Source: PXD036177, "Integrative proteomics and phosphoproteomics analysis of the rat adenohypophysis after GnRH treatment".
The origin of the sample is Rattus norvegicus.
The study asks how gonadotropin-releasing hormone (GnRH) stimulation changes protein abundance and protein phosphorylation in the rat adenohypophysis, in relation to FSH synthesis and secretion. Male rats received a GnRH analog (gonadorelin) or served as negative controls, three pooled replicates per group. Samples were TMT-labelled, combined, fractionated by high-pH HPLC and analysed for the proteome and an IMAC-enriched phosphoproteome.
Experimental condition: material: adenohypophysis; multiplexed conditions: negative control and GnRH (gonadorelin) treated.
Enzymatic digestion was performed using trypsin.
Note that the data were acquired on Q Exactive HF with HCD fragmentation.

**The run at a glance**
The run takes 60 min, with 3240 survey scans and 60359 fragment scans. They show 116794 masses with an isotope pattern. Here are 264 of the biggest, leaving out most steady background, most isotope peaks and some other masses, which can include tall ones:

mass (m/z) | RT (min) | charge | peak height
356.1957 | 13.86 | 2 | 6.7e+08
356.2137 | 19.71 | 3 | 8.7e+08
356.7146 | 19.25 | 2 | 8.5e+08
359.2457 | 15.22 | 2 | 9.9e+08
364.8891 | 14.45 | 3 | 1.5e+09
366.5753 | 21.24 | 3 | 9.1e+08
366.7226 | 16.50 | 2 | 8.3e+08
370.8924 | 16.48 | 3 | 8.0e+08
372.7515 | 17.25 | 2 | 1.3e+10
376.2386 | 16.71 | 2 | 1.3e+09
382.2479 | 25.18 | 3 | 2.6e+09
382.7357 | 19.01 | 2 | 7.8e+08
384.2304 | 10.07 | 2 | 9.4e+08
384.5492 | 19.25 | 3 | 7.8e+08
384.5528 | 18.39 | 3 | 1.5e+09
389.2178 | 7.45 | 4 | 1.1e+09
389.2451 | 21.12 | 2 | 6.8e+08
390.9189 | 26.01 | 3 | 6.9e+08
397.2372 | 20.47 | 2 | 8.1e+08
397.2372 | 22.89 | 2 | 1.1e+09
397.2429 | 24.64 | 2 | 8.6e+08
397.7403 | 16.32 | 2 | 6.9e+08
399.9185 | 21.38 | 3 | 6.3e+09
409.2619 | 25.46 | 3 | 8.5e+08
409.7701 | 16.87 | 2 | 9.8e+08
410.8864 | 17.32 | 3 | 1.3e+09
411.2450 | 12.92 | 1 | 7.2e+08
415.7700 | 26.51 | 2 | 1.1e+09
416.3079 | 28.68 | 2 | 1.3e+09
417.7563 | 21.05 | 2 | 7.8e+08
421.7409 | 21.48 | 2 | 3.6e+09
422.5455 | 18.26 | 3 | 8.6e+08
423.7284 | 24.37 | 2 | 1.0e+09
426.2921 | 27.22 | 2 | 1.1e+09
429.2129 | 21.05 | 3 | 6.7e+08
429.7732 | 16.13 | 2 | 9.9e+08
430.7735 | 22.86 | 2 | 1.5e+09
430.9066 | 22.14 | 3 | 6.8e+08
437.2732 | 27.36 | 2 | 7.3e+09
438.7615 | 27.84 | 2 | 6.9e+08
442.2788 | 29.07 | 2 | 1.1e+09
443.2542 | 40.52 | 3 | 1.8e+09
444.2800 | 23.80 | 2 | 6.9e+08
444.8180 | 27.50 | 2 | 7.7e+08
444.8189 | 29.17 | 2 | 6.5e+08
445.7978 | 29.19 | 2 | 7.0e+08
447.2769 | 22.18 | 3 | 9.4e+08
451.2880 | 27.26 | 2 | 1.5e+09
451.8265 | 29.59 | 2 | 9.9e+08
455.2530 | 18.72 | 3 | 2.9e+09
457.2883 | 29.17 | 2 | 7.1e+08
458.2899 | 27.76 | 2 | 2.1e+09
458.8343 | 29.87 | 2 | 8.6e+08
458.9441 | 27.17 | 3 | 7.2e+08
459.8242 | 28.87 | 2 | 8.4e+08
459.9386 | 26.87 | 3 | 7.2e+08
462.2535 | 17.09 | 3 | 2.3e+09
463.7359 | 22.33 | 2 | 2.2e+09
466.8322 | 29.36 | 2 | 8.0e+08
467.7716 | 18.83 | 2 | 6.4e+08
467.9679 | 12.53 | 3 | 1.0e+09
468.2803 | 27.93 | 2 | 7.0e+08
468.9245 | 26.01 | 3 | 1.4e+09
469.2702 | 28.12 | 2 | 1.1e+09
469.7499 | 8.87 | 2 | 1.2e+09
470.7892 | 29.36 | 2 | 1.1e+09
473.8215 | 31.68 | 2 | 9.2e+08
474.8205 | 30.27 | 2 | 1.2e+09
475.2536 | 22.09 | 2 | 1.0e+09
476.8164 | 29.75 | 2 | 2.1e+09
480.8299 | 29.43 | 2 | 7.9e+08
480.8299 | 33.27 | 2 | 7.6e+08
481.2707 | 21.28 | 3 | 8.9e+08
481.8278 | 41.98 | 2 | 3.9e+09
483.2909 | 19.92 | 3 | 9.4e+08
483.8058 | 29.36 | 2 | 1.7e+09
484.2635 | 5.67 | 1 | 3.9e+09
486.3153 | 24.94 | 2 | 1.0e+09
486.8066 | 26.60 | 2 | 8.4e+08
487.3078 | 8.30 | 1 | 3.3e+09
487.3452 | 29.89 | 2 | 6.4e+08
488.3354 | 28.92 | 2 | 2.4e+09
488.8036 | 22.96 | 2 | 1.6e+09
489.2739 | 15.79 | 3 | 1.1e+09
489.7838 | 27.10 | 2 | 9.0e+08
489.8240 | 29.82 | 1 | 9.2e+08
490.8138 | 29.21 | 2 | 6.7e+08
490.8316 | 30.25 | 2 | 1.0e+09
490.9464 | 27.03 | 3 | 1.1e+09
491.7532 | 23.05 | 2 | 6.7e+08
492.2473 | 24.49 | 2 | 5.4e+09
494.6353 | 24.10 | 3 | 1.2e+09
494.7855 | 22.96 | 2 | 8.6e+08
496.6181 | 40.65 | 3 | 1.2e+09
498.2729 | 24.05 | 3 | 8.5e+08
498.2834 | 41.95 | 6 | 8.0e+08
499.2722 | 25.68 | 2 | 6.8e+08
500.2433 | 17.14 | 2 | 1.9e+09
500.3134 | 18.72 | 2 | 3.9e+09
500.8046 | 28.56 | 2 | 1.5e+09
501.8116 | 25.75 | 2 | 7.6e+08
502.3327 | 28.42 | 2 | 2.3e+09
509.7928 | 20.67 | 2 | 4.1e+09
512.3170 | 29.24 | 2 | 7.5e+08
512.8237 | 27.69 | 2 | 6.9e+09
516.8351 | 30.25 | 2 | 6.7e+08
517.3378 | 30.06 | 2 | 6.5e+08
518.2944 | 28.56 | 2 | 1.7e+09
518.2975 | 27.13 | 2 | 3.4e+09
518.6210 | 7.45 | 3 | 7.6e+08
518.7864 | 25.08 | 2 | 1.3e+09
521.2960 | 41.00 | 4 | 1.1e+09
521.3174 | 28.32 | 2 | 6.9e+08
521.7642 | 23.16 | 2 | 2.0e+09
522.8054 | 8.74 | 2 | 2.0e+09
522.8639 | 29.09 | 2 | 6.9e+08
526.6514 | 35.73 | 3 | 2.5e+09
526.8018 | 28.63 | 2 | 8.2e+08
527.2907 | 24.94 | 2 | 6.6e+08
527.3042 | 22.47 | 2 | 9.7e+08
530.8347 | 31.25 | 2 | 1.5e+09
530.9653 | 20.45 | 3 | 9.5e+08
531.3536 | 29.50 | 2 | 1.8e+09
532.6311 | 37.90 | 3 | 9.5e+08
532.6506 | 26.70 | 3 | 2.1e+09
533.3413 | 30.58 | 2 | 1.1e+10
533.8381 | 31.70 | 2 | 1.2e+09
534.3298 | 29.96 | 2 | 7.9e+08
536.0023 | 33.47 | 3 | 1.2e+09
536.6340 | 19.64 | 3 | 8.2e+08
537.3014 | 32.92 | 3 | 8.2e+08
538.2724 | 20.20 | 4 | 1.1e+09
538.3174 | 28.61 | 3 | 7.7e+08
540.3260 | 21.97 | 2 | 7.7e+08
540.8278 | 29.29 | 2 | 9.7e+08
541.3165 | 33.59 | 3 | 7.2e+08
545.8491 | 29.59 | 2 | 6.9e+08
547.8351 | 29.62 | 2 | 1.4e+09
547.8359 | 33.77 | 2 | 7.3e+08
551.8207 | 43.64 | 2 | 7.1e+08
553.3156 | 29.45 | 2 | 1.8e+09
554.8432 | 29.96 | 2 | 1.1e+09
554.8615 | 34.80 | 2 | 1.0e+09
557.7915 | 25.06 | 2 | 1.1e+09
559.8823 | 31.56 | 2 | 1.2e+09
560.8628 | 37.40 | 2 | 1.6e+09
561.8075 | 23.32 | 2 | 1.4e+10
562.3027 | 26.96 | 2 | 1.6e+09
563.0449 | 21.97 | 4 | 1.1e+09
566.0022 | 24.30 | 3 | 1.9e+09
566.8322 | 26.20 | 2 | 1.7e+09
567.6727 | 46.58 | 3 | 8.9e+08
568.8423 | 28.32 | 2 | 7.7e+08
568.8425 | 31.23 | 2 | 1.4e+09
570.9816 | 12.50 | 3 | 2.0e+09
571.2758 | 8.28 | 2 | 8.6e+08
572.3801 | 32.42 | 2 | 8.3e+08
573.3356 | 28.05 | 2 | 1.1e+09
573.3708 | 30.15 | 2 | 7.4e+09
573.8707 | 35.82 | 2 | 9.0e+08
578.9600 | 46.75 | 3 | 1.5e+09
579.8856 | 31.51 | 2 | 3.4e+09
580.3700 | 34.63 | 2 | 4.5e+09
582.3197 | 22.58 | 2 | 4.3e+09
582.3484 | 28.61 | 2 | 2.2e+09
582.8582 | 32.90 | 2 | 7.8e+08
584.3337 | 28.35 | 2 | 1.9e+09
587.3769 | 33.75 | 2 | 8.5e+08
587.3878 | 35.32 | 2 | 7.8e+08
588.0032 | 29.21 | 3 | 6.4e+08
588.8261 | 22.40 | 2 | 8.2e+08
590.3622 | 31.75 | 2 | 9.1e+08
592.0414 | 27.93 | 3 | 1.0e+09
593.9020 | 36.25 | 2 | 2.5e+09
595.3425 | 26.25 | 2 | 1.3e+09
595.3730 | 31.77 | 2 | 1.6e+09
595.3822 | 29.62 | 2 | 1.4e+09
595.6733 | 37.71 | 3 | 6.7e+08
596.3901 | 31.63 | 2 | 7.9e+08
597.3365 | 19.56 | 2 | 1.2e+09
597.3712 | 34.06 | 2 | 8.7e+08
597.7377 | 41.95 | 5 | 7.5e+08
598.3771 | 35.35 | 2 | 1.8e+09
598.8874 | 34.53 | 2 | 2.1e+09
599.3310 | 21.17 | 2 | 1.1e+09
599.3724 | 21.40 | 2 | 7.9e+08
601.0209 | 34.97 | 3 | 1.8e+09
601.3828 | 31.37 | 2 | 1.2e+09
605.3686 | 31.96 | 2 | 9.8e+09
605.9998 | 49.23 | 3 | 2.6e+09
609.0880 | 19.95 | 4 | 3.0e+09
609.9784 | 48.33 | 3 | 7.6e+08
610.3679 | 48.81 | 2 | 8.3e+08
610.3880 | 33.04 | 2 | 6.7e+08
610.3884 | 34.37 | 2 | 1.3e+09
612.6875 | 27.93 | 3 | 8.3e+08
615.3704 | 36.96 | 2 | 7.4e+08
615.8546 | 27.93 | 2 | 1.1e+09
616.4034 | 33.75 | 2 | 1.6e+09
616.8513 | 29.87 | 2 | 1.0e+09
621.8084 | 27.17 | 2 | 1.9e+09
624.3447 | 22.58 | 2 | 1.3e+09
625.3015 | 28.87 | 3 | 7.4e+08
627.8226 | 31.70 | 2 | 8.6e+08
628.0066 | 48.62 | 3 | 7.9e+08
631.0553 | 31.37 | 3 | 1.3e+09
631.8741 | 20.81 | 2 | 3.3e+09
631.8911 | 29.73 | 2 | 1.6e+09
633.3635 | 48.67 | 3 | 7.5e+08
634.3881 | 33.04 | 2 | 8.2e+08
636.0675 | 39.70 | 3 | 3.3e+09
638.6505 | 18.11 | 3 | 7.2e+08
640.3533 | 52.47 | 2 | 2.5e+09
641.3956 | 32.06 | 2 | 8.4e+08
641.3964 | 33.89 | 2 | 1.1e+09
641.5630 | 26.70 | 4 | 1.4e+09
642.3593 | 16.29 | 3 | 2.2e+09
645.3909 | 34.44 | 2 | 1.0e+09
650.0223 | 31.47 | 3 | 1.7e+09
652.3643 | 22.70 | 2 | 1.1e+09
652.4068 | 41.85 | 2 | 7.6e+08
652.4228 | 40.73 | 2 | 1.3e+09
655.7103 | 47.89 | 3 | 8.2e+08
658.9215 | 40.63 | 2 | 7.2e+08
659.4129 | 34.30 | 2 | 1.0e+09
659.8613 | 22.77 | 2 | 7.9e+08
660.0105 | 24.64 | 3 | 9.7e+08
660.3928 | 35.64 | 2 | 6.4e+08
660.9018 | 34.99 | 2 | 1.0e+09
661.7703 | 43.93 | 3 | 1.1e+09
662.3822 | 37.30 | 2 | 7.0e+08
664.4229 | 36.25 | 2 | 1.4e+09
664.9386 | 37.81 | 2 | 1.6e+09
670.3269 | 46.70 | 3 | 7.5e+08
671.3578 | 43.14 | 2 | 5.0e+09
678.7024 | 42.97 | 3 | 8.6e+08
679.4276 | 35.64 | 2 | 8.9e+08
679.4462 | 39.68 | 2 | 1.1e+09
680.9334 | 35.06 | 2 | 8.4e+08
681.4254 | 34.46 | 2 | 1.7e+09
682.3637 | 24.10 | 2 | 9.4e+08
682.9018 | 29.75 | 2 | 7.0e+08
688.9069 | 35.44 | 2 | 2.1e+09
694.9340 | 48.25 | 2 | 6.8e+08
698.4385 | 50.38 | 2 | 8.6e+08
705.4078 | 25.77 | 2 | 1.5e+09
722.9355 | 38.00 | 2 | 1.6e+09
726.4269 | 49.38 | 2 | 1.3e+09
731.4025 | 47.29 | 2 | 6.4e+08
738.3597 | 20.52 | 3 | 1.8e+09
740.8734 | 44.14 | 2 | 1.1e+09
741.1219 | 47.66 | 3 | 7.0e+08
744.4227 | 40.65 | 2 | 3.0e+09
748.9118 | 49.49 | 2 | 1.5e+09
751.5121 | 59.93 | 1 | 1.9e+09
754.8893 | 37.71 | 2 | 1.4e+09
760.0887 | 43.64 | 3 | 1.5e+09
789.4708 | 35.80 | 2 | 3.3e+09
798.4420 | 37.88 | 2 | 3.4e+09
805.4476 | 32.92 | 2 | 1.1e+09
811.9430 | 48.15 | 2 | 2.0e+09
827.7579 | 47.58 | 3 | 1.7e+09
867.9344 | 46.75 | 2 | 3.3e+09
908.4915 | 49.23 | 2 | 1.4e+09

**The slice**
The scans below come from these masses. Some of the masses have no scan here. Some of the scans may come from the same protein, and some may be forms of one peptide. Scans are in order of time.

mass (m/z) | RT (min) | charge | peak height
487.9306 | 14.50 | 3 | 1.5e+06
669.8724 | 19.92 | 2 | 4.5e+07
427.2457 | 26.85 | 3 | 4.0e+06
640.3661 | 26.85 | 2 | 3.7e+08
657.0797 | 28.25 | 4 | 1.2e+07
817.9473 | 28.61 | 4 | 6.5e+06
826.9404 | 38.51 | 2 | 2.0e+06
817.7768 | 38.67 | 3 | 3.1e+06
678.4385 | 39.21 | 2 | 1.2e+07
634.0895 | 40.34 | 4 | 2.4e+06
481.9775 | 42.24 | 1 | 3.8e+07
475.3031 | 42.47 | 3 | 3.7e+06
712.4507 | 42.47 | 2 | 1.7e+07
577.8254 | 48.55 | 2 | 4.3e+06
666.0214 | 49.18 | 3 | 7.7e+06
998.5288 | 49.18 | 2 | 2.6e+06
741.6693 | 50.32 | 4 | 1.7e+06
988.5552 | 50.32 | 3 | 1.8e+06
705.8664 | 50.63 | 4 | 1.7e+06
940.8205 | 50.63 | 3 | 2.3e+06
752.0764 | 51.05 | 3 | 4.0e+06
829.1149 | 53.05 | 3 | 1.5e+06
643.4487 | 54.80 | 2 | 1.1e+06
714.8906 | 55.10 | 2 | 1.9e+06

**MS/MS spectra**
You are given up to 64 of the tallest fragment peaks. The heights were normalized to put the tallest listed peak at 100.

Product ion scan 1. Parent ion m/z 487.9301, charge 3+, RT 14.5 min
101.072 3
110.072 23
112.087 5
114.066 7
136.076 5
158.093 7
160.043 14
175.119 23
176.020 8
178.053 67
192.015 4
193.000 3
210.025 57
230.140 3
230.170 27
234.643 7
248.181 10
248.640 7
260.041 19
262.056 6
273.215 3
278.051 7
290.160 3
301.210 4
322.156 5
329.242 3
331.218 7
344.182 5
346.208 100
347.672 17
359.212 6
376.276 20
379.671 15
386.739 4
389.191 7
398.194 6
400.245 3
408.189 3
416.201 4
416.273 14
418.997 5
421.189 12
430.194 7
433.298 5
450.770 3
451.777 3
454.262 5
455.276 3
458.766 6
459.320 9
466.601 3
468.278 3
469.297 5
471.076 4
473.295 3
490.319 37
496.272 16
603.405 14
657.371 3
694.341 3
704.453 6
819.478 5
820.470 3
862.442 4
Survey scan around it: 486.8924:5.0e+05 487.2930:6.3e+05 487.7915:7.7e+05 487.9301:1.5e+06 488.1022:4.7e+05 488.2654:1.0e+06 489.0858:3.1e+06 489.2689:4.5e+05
Potential peptides:
1. [TMT6plex]-EHM[Oxidation]DTLNK[TMT6plex] (confidence 99%)
Source protein: Structural maintenance of chromosomes protein 6 (Smc6, D4AB26)
Peak identities: {"immonium H": 110.072, "tag ion": 230.170, "b2++": 248.640, "b3++": 322.156, "a1": 331.218, "b1": 359.212, "y1": 376.276, "b4++": 379.671, "b5-H2O++": 421.189, "b5++": 430.194, "p-CH4SO+++": 466.601, "a2": 468.278, "y2-NH3": 473.295, "y2": 490.319, "b2": 496.272, "y3": 603.405, "y4": 704.453, "y5": 819.478}

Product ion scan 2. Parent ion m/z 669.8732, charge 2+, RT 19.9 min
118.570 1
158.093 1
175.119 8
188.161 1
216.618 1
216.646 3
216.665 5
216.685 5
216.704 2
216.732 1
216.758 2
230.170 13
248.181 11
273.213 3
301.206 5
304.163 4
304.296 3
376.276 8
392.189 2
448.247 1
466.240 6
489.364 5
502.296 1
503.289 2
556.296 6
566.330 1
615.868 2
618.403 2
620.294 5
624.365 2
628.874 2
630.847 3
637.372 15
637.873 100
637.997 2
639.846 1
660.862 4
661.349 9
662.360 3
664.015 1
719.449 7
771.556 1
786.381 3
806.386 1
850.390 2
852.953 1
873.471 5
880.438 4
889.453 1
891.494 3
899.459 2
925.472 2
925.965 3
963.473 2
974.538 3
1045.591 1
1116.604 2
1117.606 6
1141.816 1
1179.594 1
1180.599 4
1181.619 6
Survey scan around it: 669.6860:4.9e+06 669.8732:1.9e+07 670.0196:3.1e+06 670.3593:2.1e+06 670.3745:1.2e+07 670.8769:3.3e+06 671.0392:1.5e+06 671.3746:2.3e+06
Potential peptides:
1. [TMT6plex]-AM[Oxidation]GDTEIK[TMT6plex] (confidence 99%)
Source protein: Coatomer subunit beta' (Copb2, O35142)
Peak identities: {"tag ion": 230.170, "a1": 273.213, "b1": 301.206, "y1": 376.276, "b2": 448.247, "y2": 489.364, "b4-CH4SO": 556.296, "y3": 618.403, "b4": 620.294, "p-CH4SO++": 637.873, "p-H2O++": 660.862, "p-NH3++": 661.349, "y4": 719.449, "b6-CH4SO": 786.381, "b6": 850.390, "y6-H2O": 873.471, "y6": 891.494, "b7": 963.473, "y7-CH4SO": 974.538}

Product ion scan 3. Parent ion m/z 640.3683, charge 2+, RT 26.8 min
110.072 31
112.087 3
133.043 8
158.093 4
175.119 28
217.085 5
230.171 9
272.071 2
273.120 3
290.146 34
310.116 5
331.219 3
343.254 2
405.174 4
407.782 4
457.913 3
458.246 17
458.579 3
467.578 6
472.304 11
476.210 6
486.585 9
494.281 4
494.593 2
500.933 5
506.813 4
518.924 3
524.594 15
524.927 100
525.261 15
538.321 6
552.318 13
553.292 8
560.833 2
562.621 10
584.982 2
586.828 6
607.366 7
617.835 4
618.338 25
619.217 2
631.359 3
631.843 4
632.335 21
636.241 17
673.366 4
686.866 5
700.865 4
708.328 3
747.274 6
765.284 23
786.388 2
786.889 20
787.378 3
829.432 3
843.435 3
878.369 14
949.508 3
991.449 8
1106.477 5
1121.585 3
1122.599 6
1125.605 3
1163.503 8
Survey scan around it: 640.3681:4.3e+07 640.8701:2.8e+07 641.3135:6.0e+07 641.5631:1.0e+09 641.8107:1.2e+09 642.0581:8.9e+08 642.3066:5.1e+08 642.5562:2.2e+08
Potential peptides:
1. [TMT6plex]-TYLPSQVSR (confidence 90%)
Source protein: Coatomer subunit beta' (Copb2, O35142)
Peak identities: {"immonium R-NH3": 112.087, "y1-NH3": 158.093, "y1": 175.119, "tag ion": 230.171, "b1": 331.219, "b2": 494.281, "b3": 607.366, "p-H2O++": 631.359, "y6": 673.366, "y8": 949.508}

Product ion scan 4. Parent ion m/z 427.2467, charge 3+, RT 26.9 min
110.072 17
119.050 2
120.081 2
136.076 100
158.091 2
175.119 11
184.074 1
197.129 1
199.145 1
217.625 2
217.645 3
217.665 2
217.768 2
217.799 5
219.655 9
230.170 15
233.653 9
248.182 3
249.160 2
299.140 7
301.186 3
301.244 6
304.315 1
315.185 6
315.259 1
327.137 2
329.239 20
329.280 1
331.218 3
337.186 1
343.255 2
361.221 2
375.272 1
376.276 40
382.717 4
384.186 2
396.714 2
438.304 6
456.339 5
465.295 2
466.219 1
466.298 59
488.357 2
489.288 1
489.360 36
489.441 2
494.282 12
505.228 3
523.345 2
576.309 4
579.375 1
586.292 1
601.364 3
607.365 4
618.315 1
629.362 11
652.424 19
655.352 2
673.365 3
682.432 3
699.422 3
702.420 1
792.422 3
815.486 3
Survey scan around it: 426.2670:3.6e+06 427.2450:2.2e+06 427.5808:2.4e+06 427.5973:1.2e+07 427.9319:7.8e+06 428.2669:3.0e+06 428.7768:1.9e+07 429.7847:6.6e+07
Same neutral mass as scan 3, at another charge and at about the same time. Shared peaks include scan 3's b1, b2, b3, y1 and y6.
Potential peptides:
1. [TMT6plex]-TYLPSQVSR (confidence 99%)
Source protein: Coatomer subunit beta' (Copb2, O35142)
Peak identities: {"immonium Y": 136.076, "y1-NH3": 158.091, "y1": 175.119, "tag ion": 230.170, "b1": 331.218, "y6++": 337.186, "y3": 361.221, "b2": 494.282, "y5": 576.309, "a3": 579.375, "b3": 607.365, "y6-H2O": 655.352, "y6": 673.365}

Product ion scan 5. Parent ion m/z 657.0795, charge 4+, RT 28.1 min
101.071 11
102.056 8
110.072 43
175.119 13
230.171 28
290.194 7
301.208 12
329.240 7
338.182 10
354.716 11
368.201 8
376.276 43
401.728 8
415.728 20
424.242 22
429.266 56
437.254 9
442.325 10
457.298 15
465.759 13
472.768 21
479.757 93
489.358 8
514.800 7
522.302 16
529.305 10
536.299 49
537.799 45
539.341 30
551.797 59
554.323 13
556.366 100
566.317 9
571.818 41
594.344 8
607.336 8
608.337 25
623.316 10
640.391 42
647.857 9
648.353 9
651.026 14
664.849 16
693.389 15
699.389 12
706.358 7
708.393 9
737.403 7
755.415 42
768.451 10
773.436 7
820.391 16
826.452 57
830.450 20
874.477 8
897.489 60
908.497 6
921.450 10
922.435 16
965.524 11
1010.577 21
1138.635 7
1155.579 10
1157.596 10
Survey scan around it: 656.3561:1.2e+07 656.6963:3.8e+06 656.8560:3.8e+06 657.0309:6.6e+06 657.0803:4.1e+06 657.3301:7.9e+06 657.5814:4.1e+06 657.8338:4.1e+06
Potential peptides:
1. [TMT6plex]-VLHEAEGHIVTC[Carbamidomethyl]ETNT[Dehydrated]GEVYR (confidence 75%)
2. [TMT6plex]-VLHEAEGHIVT[Dehydrated]C[Carbamidomethyl]ETNTGEVYR (confidence 5%)
The peaks do not settle the modification site.
Source protein: Small nuclear ribonucleoprotein Sm D3 (Snrpd3, A0ABK0L1P4)
Peak identities for the first candidate: {"immonium E": 102.056, "immonium H": 110.072, "y1": 175.119, "tag ion": 230.171, "b3++": 290.194, "b1": 329.240, "y2": 338.182, "b4++": 354.716, "b8+++": 368.201, "y3": 437.254, "b2": 442.325, "b8++": 551.797, "b9++": 608.337, "y5": 623.316, "b11-H2O++": 699.389, "y6": 706.358, "b11++": 708.393, "y7": 820.391, "b6": 908.497, "y8": 921.450, "b7": 965.524}

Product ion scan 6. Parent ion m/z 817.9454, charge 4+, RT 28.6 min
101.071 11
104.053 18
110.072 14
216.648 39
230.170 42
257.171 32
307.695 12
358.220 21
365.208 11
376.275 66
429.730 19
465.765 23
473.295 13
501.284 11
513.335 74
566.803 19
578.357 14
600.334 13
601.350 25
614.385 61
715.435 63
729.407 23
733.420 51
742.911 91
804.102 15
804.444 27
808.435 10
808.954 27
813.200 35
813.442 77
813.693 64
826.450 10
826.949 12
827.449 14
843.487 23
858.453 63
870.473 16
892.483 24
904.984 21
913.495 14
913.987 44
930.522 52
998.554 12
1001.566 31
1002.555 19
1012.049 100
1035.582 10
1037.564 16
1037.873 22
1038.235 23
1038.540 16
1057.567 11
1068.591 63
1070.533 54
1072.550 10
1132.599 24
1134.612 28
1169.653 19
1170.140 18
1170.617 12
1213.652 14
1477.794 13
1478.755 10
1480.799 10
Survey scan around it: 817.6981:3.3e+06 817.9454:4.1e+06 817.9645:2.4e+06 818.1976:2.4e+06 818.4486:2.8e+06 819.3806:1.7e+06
Potential peptides:
1. [TMT6plex]-ATAQQEPDGK[TMT6plex]PASSPVIMASQTTHK[TMT6plex] as its M+1 isotope (confidence 99%)
Source protein: Coatomer subunit beta' (Copb2, O35142)
Peak identities: {"immonium Q": 101.071, "immonium M": 104.053, "immonium H": 110.072, "tag ion": 230.170, "y2++": 257.171, "y3++": 307.695, "y4++": 358.220, "y1": 376.275, "y6++": 465.765, "b3": 473.295, "y7++": 501.284, "y2": 513.335, "y8++": 566.803, "b4": 601.350, "y3": 614.385, "y4": 715.435, "b5": 729.407, "y17+++": 733.420, "b10++": 742.911, "y13++": 808.435, "p-H2O++++": 813.200, "p-NH3++++": 813.442, "p-NH3++++ M+1": 813.693, "b12++": 826.949, "b12++ M+1": 827.449, "y5": 843.487, "b6": 858.453, "b13++": 870.473, "y15++": 892.483, "b14-H2O++": 904.984, "y6-NH3": 913.495, "b14++": 913.987, "y6": 930.522, "y7": 1001.566, "b16++": 1012.049, "b17++": 1068.591, "b8": 1070.533, "y8": 1132.599}

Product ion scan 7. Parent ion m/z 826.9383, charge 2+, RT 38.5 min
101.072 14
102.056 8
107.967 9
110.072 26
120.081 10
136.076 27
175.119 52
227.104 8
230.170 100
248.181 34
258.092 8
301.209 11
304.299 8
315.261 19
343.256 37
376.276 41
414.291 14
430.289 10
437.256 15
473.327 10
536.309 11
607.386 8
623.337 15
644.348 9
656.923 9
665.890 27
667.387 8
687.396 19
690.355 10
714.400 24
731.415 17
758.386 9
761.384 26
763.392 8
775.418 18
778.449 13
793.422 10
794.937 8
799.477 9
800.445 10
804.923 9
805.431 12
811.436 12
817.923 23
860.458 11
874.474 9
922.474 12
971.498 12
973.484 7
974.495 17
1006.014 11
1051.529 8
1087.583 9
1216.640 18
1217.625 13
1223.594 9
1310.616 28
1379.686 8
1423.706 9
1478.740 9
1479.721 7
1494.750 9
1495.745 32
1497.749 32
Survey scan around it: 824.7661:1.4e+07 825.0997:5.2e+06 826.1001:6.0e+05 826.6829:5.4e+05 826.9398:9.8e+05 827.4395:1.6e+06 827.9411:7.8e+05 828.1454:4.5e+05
Potential peptides:
1. [TMT6plex]-LSTAEENLEYVR (confidence 99%)
Source protein: Crk-like protein (Crkl, Q5U2U2)
Peak identities: {"immonium E": 102.056, "immonium Y": 136.076, "y1": 175.119, "tag ion": 230.170, "a1": 315.261, "b1": 343.256, "b2": 430.289, "y3": 437.256, "b5": 731.415, "y6-H2O": 775.418, "y6": 793.422, "p-H2O++": 817.923, "b6": 860.458, "y7": 922.474, "b7": 974.495, "b8": 1087.583, "b9": 1216.640, "y10": 1223.594, "y11": 1310.616, "b10": 1379.686, "b11": 1478.740}

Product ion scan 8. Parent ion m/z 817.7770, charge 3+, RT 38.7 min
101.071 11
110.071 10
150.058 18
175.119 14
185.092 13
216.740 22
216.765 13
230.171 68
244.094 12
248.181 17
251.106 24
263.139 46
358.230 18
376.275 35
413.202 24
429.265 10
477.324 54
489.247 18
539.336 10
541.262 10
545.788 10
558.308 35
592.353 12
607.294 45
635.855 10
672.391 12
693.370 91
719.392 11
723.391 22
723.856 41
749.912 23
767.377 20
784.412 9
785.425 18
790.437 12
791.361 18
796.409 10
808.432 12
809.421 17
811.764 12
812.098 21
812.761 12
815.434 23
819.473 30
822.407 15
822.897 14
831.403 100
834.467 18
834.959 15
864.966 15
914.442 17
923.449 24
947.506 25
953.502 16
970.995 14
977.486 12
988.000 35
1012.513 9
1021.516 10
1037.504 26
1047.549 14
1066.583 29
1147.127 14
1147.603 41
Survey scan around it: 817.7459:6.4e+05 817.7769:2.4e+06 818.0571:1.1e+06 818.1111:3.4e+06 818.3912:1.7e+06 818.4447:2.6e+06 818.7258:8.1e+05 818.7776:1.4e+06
Potential peptides:
1. [TMT6plex]-QAEPEK[TMT6plex]EDIMVMDTK[TMT6plex] (confidence 99%)
Source protein: Inositol 1,4,5-trisphosphate-gated calcium channel ITPR1 (Itpr1, P29994)
Peak identities: {"immonium Q": 101.071, "tag ion": 230.171, "b1": 358.230, "y1": 376.275, "b2": 429.265, "y2": 477.324, "b3": 558.308, "y3": 592.353, "b7++": 635.855, "b8++": 693.370, "y4": 723.391, "b9++": 749.912, "b5-NH3": 767.377, "b5": 784.412, "p-H2O+++": 811.764, "p-NH3+++": 812.098, "b10++": 815.434, "y10++": 834.467, "b11++": 864.966, "y12++": 947.506, "y6": 953.502, "b13++": 988.000, "y14++": 1047.549, "y7": 1066.583}

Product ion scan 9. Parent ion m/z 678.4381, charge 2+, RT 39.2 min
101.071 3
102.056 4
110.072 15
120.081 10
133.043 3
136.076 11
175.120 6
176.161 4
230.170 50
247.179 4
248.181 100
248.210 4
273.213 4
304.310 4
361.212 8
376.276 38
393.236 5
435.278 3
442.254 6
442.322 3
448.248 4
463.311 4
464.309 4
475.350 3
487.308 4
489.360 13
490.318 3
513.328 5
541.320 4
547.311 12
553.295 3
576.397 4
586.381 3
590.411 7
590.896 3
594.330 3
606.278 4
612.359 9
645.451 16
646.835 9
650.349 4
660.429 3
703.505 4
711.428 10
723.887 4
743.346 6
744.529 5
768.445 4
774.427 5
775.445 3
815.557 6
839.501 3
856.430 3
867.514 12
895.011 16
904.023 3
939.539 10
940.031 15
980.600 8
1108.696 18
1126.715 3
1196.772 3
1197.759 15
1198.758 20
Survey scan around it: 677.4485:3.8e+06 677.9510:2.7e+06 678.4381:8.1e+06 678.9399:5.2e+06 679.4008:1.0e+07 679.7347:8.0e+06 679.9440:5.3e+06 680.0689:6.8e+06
Potential peptides:
1. [TMT6plex]-VADPVGVLK[TMT6plex] (confidence 95%)
Source protein: PR/SET domain 16 (Prdm16, A0A096MJ70)
Peak identities: {"tag ion": 230.170, "y1": 376.276, "a3": 487.308, "y2": 489.360, "b4": 612.359, "y4": 645.451, "b5": 711.428, "y5": 744.529, "b6": 768.445, "b7": 867.514, "b8": 980.600}

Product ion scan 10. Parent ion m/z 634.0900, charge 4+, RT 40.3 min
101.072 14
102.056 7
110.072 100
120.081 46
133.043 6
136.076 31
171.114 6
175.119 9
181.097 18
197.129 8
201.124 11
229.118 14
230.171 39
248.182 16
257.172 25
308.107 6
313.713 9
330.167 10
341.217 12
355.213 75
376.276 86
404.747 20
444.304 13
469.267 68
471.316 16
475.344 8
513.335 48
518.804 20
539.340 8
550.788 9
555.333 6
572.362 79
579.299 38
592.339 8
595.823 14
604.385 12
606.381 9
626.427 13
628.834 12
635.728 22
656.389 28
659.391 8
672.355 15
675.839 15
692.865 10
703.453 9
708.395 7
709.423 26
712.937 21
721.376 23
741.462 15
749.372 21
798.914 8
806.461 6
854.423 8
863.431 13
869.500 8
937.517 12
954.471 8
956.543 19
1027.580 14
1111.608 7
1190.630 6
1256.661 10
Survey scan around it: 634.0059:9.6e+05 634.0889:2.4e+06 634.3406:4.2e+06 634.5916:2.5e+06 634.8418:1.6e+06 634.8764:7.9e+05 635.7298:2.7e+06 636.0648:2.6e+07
Potential peptides:
1. [TMT6plex]-TIQHVEVFC[Carbamidomethyl]YASQDLHK[TMT6plex] (confidence 99%)
Source protein: Rab proteins geranylgeranyltransferase component A 1 (Chm, P37727)
Peak identities: {"immonium Q": 101.072, "immonium E": 102.056, "immonium H": 110.072, "immonium F": 120.081, "immonium C(cam)": 133.043, "immonium Y": 136.076, "int. VE-CO": 201.124, "int. VE": 229.118, "tag ion": 230.171, "y2++": 257.172, "int. FC[Carbamidomethyl]": 308.107, "y3++": 313.713, "b4++": 355.213, "y1": 376.276, "b5++": 404.747, "b2": 444.304, "b6++": 469.267, "y2": 513.335, "b7++": 518.804, "b3-NH3": 555.333, "b3": 572.362, "b8++": 592.339, "y8++": 595.823, "y3": 626.427, "b9++": 672.355, "y9++": 675.839, "b4": 709.423, "y10++": 749.372, "y11++": 798.914, "y12-H2O++": 854.423, "y12++": 863.431, "y5": 869.500, "b6": 937.517, "b14++": 954.471, "y6": 956.543, "y7": 1027.580, "y8": 1190.630}

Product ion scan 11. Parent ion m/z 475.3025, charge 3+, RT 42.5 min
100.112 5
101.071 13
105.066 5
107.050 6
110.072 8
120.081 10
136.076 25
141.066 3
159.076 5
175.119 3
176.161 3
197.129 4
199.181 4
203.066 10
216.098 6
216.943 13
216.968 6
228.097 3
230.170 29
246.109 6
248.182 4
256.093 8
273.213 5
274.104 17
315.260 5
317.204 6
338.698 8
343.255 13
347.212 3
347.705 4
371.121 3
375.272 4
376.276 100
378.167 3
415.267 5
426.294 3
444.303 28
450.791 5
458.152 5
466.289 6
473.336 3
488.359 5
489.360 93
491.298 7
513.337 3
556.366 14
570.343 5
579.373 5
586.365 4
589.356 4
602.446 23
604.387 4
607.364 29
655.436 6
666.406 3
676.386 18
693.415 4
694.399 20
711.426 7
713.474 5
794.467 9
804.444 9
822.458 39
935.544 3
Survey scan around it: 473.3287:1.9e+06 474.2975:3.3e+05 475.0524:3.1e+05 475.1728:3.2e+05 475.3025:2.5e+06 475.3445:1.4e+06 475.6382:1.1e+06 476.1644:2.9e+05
Potential peptides:
1. [TMT6plex]-ITYSQIIK[TMT6plex] (confidence 99%)
Source protein: Rab proteins geranylgeranyltransferase component A 1 (Chm, P37727)
Peak identities: {"immonium Q": 101.071, "immonium Y": 136.076, "int. SQ": 216.098, "tag ion": 230.170, "a1": 315.260, "b1": 343.255, "y1": 376.276, "b2-H2O": 426.294, "b2": 444.303, "y2": 489.360, "a3": 579.373, "b3-H2O": 589.356, "y3": 602.446, "b3": 607.364, "a4": 666.406, "b4-H2O": 676.386, "b4": 694.399, "y4-NH3": 713.474, "a5": 794.467, "b5-H2O": 804.444, "b5": 822.458, "b6": 935.544}

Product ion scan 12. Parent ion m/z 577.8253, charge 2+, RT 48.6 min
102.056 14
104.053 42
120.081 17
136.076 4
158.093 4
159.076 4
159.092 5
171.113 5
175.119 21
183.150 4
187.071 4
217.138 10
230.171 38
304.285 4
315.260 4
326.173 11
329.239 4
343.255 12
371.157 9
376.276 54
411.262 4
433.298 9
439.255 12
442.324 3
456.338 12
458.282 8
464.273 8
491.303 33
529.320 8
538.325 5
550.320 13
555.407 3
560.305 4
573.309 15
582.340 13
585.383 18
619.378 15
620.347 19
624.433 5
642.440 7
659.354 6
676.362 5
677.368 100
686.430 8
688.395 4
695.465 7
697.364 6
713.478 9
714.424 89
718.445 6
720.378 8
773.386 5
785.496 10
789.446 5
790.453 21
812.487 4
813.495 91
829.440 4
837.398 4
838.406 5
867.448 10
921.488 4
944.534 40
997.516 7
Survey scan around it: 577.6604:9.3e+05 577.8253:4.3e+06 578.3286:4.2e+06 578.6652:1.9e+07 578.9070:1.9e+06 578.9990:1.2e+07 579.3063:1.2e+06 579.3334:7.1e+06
Potential peptides:
1. [TMT6plex]-IN[Deamidated]DFFLR (confidence 85%)
Source protein: Inositol 1,4,5-trisphosphate-gated calcium channel ITPR1 (Itpr1, P29994)
Peak identities: {"immonium F": 120.081, "y1-NH3": 158.093, "y1": 175.119, "tag ion": 230.171, "a1": 315.260, "b1": 343.255, "b2": 458.282, "b3": 573.309, "y4": 582.340, "y5": 697.364, "b4": 720.378, "b5": 867.448}

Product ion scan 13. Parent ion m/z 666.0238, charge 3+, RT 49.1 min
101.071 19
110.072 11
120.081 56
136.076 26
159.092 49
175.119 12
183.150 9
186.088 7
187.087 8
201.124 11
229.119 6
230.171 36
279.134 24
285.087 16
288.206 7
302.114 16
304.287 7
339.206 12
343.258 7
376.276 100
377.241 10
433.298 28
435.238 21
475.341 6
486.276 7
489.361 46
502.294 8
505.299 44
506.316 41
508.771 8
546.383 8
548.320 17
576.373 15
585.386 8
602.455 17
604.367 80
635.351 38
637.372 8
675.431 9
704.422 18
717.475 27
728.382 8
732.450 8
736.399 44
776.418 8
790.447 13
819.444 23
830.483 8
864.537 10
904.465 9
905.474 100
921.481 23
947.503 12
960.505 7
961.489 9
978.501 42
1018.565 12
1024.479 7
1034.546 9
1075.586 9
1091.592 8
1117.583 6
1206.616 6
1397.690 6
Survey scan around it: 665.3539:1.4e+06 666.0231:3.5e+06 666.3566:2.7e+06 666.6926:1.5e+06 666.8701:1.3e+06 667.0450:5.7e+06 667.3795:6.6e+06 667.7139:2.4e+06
Potential peptides:
1. [TMT6plex]-FQVWDLGGQTSIRPY (confidence 99%)
Source protein: ADP-ribosylation factor-like protein 1 (Arl1, P61212)
Peak identities: {"immonium Q": 101.071, "immonium F": 120.081, "immonium Y": 136.076, "immonium W": 159.092, "int. GQ": 186.088, "int. SI": 201.124, "int. DL": 229.119, "tag ion": 230.171, "y2": 279.134, "int. WD": 302.114, "b1": 377.241, "y3": 435.238, "b2": 505.299, "y4": 548.320, "a3": 576.373, "b3": 604.367, "y5": 635.351, "y6": 736.399, "b4": 790.447, "y8-NH3": 904.465, "b5": 905.474, "y8": 921.481, "y9-H2O": 960.505, "y9": 978.501, "b6": 1018.565, "b7": 1075.586, "y10": 1091.592, "y11": 1206.616}

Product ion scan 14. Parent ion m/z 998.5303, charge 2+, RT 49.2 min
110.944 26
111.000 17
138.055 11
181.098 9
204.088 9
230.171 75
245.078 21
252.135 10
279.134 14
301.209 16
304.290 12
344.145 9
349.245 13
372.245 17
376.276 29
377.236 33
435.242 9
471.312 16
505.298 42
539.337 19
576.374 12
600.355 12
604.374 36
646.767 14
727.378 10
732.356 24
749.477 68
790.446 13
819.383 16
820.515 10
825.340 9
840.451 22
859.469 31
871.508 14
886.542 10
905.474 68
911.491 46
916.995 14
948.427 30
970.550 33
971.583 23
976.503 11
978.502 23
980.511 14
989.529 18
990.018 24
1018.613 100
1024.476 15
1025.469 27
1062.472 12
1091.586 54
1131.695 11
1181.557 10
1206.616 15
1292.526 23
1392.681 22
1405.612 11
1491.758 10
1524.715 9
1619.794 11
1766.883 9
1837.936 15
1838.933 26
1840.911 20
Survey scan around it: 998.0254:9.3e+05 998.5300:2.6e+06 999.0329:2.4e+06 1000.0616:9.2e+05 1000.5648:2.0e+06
The same neutral mass as scan 13, in a different charge state and at about the same time. Shared peaks include that scan's b3, b4, b5, y2, y3, y9, y10 and y11.
Potential peptides:
1. [TMT6plex]-FQVWDLGGQTSIRPY (confidence 99%)
Source protein: ADP-ribosylation factor-like protein 1 (Arl1, P61212)
Peak identities: {"tag ion": 230.171, "y2": 279.134, "a1": 349.245, "b1": 377.236, "y3": 435.242, "b2": 505.298, "a3": 576.374, "b3": 604.374, "b4": 790.446, "b13++": 859.469, "b5": 905.474, "y9": 978.502, "p-H2O++": 989.529, "p-NH3++": 990.018, "y10": 1091.586, "y11": 1206.616, "y12": 1392.681, "y13": 1491.758}

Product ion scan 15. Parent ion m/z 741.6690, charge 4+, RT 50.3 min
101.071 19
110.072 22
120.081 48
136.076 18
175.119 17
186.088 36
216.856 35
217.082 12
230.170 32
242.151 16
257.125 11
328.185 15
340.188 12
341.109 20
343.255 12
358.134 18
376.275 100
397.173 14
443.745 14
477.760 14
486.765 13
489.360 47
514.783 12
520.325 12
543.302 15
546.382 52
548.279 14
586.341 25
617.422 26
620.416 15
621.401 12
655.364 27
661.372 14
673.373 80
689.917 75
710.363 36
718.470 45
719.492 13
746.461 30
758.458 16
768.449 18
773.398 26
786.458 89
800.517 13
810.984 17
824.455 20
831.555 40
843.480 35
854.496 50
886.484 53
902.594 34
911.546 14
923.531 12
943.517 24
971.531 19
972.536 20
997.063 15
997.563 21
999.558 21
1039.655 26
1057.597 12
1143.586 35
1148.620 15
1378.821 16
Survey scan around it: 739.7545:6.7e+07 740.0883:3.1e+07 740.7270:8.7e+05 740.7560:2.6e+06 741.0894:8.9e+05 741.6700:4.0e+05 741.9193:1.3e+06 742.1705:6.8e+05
Potential peptides:
1. [TMT6plex]-INESIGQGDLSELPELHALTAGLK[TMT6plex] (confidence 99%)
Source protein: Peroxisomal acyl-coenzyme A oxidase 1 (Acox1, P07872)
Peak identities: {"immonium Q": 101.071, "immonium H": 110.072, "int. GQ": 186.088, "int. ES": 217.082, "tag ion": 230.170, "int. AGL": 242.151, "int. ELP": 340.188, "b1": 343.255, "int. GQGD": 358.134, "y1": 376.275, "y2": 489.360, "y8++": 520.325, "y3": 546.382, "b3": 586.341, "y4": 617.422, "b4-H2O": 655.364, "int. PELHAL": 661.372, "b4": 673.373, "y11++": 689.917, "y5": 718.470, "y12++": 746.461, "a5": 758.458, "b5-H2O": 768.449, "b5": 786.458, "y13++": 810.984, "y6": 831.555, "b6": 843.480, "y14++": 854.496, "y7": 902.594, "b7": 971.531, "b7 M+1": 972.536, "y17++": 997.063, "y17++ M+1": 997.563, "y8": 1039.655, "b9": 1143.586, "y11": 1378.821}

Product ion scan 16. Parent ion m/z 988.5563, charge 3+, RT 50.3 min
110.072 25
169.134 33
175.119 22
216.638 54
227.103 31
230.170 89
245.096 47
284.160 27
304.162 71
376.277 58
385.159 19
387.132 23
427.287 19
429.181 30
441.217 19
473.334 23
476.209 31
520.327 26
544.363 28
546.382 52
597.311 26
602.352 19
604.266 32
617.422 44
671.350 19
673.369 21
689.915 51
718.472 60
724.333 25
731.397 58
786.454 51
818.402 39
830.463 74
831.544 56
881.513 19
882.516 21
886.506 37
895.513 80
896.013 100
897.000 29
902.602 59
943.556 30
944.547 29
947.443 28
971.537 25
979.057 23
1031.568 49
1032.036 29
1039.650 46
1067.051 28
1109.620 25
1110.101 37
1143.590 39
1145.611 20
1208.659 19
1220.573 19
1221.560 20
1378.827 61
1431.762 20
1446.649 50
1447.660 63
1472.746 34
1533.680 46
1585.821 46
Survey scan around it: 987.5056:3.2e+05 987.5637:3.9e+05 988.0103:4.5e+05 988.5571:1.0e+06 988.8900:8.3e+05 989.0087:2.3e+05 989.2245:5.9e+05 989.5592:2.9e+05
The same neutral mass as scan 15, at another charge and at about the same time. Recurring here: that scan's y4, y5, y6, y7, y8, y8++, y11 and y11++.
Potential peptides:
1. [TMT6plex]-INESIGQGDLSELPELHALTAGLK[TMT6plex] (confidence 99%)
Source protein: Peroxisomal acyl-coenzyme A oxidase 1 (Acox1, P07872)
Peak identities: {"immonium H": 110.072, "tag ion": 230.170, "y1": 376.277, "y8++": 520.327, "y3": 546.382, "y4": 617.422, "b4": 673.369, "y11++": 689.915, "y5": 718.472, "b5": 786.454, "y6": 831.544, "y7": 902.602, "b7": 971.537, "y8": 1039.650, "b18++": 1067.051, "b9": 1143.590, "y11": 1378.827, "b12": 1472.746, "b13": 1585.821}
Looks chimeric with: [TMT6plex]-C[Carbamidomethyl]VLEVISDSLSK[TMT6plex]PSPM[Oxidation]PVSPEC[Carbamidomethyl]LETLQGDER [z=4] - y1 175.119, y2 304.162, y4 476.209, b3 602.352, y5 604.266, b4 731.397, y7 818.402, b5 830.463, y8 947.443, b8 1145.611, y12 1446.649, y13 1533.680

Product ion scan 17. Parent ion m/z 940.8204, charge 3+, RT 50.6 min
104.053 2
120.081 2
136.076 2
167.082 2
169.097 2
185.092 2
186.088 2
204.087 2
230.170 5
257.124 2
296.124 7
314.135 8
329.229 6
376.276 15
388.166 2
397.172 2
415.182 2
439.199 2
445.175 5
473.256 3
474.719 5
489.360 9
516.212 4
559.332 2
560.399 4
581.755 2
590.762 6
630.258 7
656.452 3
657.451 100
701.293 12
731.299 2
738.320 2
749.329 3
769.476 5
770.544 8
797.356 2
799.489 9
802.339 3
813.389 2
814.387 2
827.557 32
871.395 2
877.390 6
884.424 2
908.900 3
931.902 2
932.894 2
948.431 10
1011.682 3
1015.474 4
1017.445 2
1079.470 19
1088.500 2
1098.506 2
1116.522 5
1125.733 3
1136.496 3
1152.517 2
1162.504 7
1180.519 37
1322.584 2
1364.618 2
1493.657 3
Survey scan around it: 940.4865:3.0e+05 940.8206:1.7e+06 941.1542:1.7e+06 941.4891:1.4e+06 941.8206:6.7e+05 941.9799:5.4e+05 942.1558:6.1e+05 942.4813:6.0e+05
Potential peptides:
1. [TMT6plex]-QDM[Oxidation]EQAMTPSEMANALGLPALK[TMT6plex] (confidence 99%)
Source protein: ADP-ribosylation factor-like protein 1 (Arl1, P61212)
Peak identities: {"immonium M": 104.053, "int. PS-H2O": 167.082, "int. PA": 169.097, "int. PS": 185.092, "int. AN": 186.088, "tag ion": 230.170, "int. ANA": 257.124, "int. PSE-H2O": 296.124, "int. PSE": 314.135, "y4++": 329.229, "y1": 376.276, "int. MANA": 388.166, "int. TPSE": 415.182, "int. PSEM": 445.175, "b2": 473.256, "y2": 489.360, "int. PSEMA": 516.212, "y3": 560.399, "int. PSEMAN": 630.258, "y4": 657.451, "b4": 749.329, "y5": 770.544, "y6": 827.557, "b5": 877.390, "b6": 948.431, "y8": 1011.682, "b7-CH4SO": 1015.474, "b7": 1079.470, "b8-CH4SO": 1116.522, "y9": 1125.733, "a8": 1152.517, "b8-H2O": 1162.504, "b8": 1180.519, "b10": 1364.618, "b11": 1493.657}

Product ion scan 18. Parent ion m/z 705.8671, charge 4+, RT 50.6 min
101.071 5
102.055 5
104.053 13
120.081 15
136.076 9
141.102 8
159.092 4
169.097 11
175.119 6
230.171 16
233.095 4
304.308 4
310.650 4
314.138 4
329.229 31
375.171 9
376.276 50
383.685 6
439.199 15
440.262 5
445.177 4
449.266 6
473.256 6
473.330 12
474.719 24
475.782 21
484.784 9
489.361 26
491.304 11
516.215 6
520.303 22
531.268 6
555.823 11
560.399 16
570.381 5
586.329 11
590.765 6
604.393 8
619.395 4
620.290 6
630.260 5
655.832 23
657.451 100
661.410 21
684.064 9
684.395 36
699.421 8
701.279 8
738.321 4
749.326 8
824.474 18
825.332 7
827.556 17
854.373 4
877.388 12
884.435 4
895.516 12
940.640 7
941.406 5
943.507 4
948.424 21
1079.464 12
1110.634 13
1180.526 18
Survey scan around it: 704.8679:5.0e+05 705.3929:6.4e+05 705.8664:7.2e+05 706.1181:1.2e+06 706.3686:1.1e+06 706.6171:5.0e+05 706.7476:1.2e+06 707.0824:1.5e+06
Same neutral mass as scan 17, in a different charge state and at about the same time. Recurring here: that scan's b7, b8, y1, y2, y3, y4, y4++ and y6.
Potential peptides:
1. [TMT6plex]-QDM[Oxidation]EQAMTPSEMANALGLPALK[TMT6plex] (confidence 99%)
Source protein: ADP-ribosylation factor-like protein 1 (Arl1, P61212)
Peak identities: {"immonium Q": 101.071, "immonium E": 102.055, "immonium M": 104.053, "int. PA-CO": 141.102, "int. PA": 169.097, "tag ion": 230.171, "int. MT": 233.095, "int. PSE": 314.138, "y4++": 329.229, "y1": 376.276, "int. PSEM": 445.177, "b2": 473.256, "y2": 489.361, "int. PSEMA": 516.215, "y3": 560.399, "b3": 620.290, "int. PSEMAN": 630.260, "y4": 657.451, "b4": 749.326, "y6": 827.556, "b5": 877.388, "b6-CH4SO": 884.435, "y7": 940.640, "b6": 948.424, "b7": 1079.464, "b8": 1180.526}

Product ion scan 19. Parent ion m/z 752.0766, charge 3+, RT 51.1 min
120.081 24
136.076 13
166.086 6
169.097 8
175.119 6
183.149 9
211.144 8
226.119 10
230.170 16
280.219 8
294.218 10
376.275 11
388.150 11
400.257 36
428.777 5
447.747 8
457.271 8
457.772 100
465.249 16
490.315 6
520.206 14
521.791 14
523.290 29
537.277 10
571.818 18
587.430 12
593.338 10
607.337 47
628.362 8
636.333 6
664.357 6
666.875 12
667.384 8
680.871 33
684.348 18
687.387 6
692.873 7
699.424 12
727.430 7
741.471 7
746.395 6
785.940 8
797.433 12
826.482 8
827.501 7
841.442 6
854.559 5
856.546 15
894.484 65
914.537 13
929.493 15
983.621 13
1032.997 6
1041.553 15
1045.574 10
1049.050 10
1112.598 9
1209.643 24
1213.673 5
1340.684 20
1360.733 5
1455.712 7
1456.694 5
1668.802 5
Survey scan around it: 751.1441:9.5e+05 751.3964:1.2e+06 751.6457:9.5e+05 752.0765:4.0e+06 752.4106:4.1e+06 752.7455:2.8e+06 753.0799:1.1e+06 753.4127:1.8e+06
Potential peptides:
1. [TMT6plex]-K[TMT6plex]PDDMPAFPLFSAFGR (confidence 99%)
Source protein: Choline transporter-like protein 2 (Slc44a2, B4F795)
Peak identities: {"immonium F": 120.081, "int. PA": 169.097, "y1": 175.119, "int. PL-CO": 183.149, "int. PL": 211.144, "tag ion": 230.170, "b1++": 294.218, "b3++": 400.257, "y8++": 447.747, "b4++": 457.772, "b5++": 523.290, "y5": 537.277, "b6++": 571.818, "b1": 587.430, "b7++": 607.337, "b8++": 680.871, "y6": 684.348, "p-NH3+++": 746.395, "b10++": 785.940, "y7": 797.433, "y8": 894.484, "b4": 914.537, "y9": 1041.553, "b5": 1045.574, "y10": 1112.598, "y11": 1209.643, "b7": 1213.673, "y12": 1340.684, "b8": 1360.733, "y13": 1455.712}

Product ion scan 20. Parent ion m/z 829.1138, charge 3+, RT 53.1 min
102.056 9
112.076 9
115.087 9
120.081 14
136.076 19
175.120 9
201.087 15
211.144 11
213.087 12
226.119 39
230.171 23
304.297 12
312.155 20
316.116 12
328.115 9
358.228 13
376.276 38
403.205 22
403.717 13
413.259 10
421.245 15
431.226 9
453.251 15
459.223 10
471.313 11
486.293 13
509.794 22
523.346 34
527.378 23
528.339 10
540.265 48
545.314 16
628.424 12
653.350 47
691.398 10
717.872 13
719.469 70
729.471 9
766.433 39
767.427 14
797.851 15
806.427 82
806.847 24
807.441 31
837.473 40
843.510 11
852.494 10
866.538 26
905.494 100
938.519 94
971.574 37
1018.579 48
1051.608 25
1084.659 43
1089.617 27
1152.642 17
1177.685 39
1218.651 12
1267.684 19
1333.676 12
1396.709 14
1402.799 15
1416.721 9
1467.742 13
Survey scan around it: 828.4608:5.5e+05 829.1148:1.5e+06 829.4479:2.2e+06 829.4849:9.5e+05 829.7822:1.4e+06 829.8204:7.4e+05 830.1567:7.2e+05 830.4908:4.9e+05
Potential peptides:
1. [TMT6plex]-QIGYDVLAEDTITALLHNNR (confidence 99%)
Source protein: Inositol 1,4,5-trisphosphate-gated calcium channel ITPR1 (Itpr1, P29994)
Peak identities: {"immonium E": 102.056, "immonium Y": 136.076, "y1": 175.120, "int. AE": 201.087, "tag ion": 230.171, "int. AED": 316.116, "b1": 358.228, "y3": 403.205, "b2": 471.313, "b3": 528.339, "y4": 540.265, "y5": 653.350, "b4": 691.398, "y6": 766.433, "b5": 806.427, "y7": 837.473, "b6": 905.494, "y8": 938.519, "b7": 1018.579, "y9": 1051.608, "b8": 1089.617, "y10": 1152.642, "b9": 1218.651, "y11": 1267.684, "b10": 1333.676, "y12": 1396.709, "b11-H2O": 1416.721, "y13": 1467.742}

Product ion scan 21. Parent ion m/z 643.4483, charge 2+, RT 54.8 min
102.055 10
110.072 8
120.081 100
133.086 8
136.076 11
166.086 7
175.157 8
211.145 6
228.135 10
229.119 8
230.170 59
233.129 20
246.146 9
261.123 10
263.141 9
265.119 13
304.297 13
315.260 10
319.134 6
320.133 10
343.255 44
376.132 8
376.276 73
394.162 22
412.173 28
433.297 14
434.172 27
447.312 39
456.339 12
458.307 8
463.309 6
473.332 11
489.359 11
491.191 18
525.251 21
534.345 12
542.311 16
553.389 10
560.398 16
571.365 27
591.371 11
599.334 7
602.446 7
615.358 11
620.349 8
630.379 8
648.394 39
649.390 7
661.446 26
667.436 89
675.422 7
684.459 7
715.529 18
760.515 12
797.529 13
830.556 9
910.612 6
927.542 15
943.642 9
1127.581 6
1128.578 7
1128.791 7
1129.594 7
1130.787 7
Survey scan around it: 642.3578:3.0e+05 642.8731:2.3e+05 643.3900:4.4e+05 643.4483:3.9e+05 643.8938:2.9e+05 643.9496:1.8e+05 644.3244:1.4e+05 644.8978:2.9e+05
Potential peptides:
1. [TMT6plex]-LIDLLIK[TMT6plex] (confidence 40%)
2. [TMT6plex]-ILDILLK[TMT6plex] (confidence 40%)
3. [TMT6plex]-LLDILLK[TMT6plex] (confidence 15%)
Leucine and isoleucine cannot be told apart here.
Source protein: Rab proteins geranylgeranyltransferase component A 1 (Chm, P37727) (or a close relative)
Peak identities for the first candidate: {"tag ion": 230.170, "a1": 315.260, "b1": 343.255, "y1": 376.276, "b2": 456.339, "y2": 489.359, "b3": 571.365, "y3": 602.446, "b4": 684.459, "y4": 715.529, "b5": 797.529, "y5": 830.556, "b6": 910.612, "y6": 943.642}

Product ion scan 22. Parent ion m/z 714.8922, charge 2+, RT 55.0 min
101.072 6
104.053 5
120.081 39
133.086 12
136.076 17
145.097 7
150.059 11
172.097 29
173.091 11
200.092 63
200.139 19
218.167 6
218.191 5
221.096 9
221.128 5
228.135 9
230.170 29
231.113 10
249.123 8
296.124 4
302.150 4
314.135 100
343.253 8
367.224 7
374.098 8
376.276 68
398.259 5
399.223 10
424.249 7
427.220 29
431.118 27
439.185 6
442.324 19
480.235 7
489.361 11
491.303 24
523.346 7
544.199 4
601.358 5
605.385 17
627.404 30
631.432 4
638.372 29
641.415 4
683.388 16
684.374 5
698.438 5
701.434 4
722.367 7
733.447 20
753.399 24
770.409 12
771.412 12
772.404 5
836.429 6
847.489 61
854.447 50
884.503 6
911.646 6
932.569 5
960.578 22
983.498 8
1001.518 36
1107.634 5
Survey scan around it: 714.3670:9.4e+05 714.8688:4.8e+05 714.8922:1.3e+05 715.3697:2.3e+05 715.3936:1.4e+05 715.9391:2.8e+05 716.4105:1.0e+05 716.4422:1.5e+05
Potential peptides:
1. [TMT6plex]-LVYQNIFTAM (confidence 99%)
Source protein: Guanine nucleotide-binding protein G(q) subunit alpha (Gnaq, P82471) (or a close relative)
Peak identities: {"immonium Q": 101.072, "immonium M": 104.053, "immonium F": 120.081, "immonium Y": 136.076, "y1": 150.059, "y2": 221.096, "tag ion": 230.170, "b1": 343.253, "b2": 442.324, "b3": 605.385, "b4": 733.447, "b5": 847.489, "b6": 960.578, "b7": 1107.634}

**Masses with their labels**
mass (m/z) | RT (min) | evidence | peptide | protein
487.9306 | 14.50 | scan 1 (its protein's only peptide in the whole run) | [TMT6plex]-EHM[Oxidation]DTLNK[TMT6plex] | Smc6 (rests on one peptide)
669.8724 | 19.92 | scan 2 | [TMT6plex]-AM[Oxidation]GDTEIK[TMT6plex] | Copb2
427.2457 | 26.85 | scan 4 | [TMT6plex]-TYLPSQVSR | Copb2
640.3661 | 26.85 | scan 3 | [TMT6plex]-TYLPSQVSR | Copb2
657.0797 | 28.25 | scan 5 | [TMT6plex]-VLHEAEGHIVTC[Carbamidomethyl]ETNT[Dehydrated]GEVYR (site uncertain) | Snrpd3
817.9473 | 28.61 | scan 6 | [TMT6plex]-ATAQQEPDGK[TMT6plex]PASSPVIMASQTTHK[TMT6plex] as its M+1 isotope | Copb2
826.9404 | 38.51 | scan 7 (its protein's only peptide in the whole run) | [TMT6plex]-LSTAEENLEYVR | Crkl (rests on one peptide)
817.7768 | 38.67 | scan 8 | [TMT6plex]-QAEPEK[TMT6plex]EDIMVMDTK[TMT6plex] | Itpr1
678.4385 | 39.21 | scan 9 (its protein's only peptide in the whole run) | [TMT6plex]-VADPVGVLK[TMT6plex] | Prdm16 (rests on one peptide)
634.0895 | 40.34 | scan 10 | [TMT6plex]-TIQHVEVFC[Carbamidomethyl]YASQDLHK[TMT6plex] | Chm
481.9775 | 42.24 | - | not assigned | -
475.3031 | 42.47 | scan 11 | [TMT6plex]-ITYSQIIK[TMT6plex] | Chm
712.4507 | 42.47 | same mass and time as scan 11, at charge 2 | [TMT6plex]-ITYSQIIK[TMT6plex] | Chm
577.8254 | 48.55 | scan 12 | [TMT6plex]-IN[Deamidated]DFFLR | Itpr1
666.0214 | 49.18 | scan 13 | [TMT6plex]-FQVWDLGGQTSIRPY | Arl1
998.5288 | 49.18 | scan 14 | [TMT6plex]-FQVWDLGGQTSIRPY | Arl1
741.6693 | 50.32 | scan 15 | [TMT6plex]-INESIGQGDLSELPELHALTAGLK[TMT6plex] | Acox1
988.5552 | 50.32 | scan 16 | [TMT6plex]-INESIGQGDLSELPELHALTAGLK[TMT6plex] | Acox1
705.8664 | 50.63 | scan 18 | [TMT6plex]-QDM[Oxidation]EQAMTPSEMANALGLPALK[TMT6plex] | Arl1
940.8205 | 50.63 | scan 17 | [TMT6plex]-QDM[Oxidation]EQAMTPSEMANALGLPALK[TMT6plex] | Arl1
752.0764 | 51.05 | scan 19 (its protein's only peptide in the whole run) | [TMT6plex]-K[TMT6plex]PDDMPAFPLFSAFGR | Slc44a2 (rests on one peptide)
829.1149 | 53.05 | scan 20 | [TMT6plex]-QIGYDVLAEDTITALLHNNR | Itpr1
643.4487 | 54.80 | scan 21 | [TMT6plex]-LIDLLIK[TMT6plex] (I or L uncertain) | Chm (or a close relative)
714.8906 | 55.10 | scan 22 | [TMT6plex]-LVYQNIFTAM | Gnaq (or a close relative)

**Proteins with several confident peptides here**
- Scans 2, 3, 4 and 6: 3 peptides of Coatomer subunit beta' (Copb2, O35142). These scans cover residues 329-336, 760-768 and 847-871 of its 905 residues.
- Scans 8, 12 and 20: 3 peptides of Inositol 1,4,5-trisphosphate-gated calcium channel ITPR1 (Itpr1, P29994). These scans cover residues 584-603, 957-971 and 2240-2246 of its 2750 residues.
- Scans 10, 11 and 21: 3 peptides of Rab proteins geranylgeranyltransferase component A 1 (Chm, P37727). These scans cover residues 94-110, 212-219 and 239-245 of its 650 residues. 1 of the peptides could also come from a close relative.
- Scans 13, 14, 17 and 18: 2 peptides of ADP-ribosylation factor-like protein 1 (Arl1, P61212). These scans cover residues 63-77 and 128-149 of its 181 residues.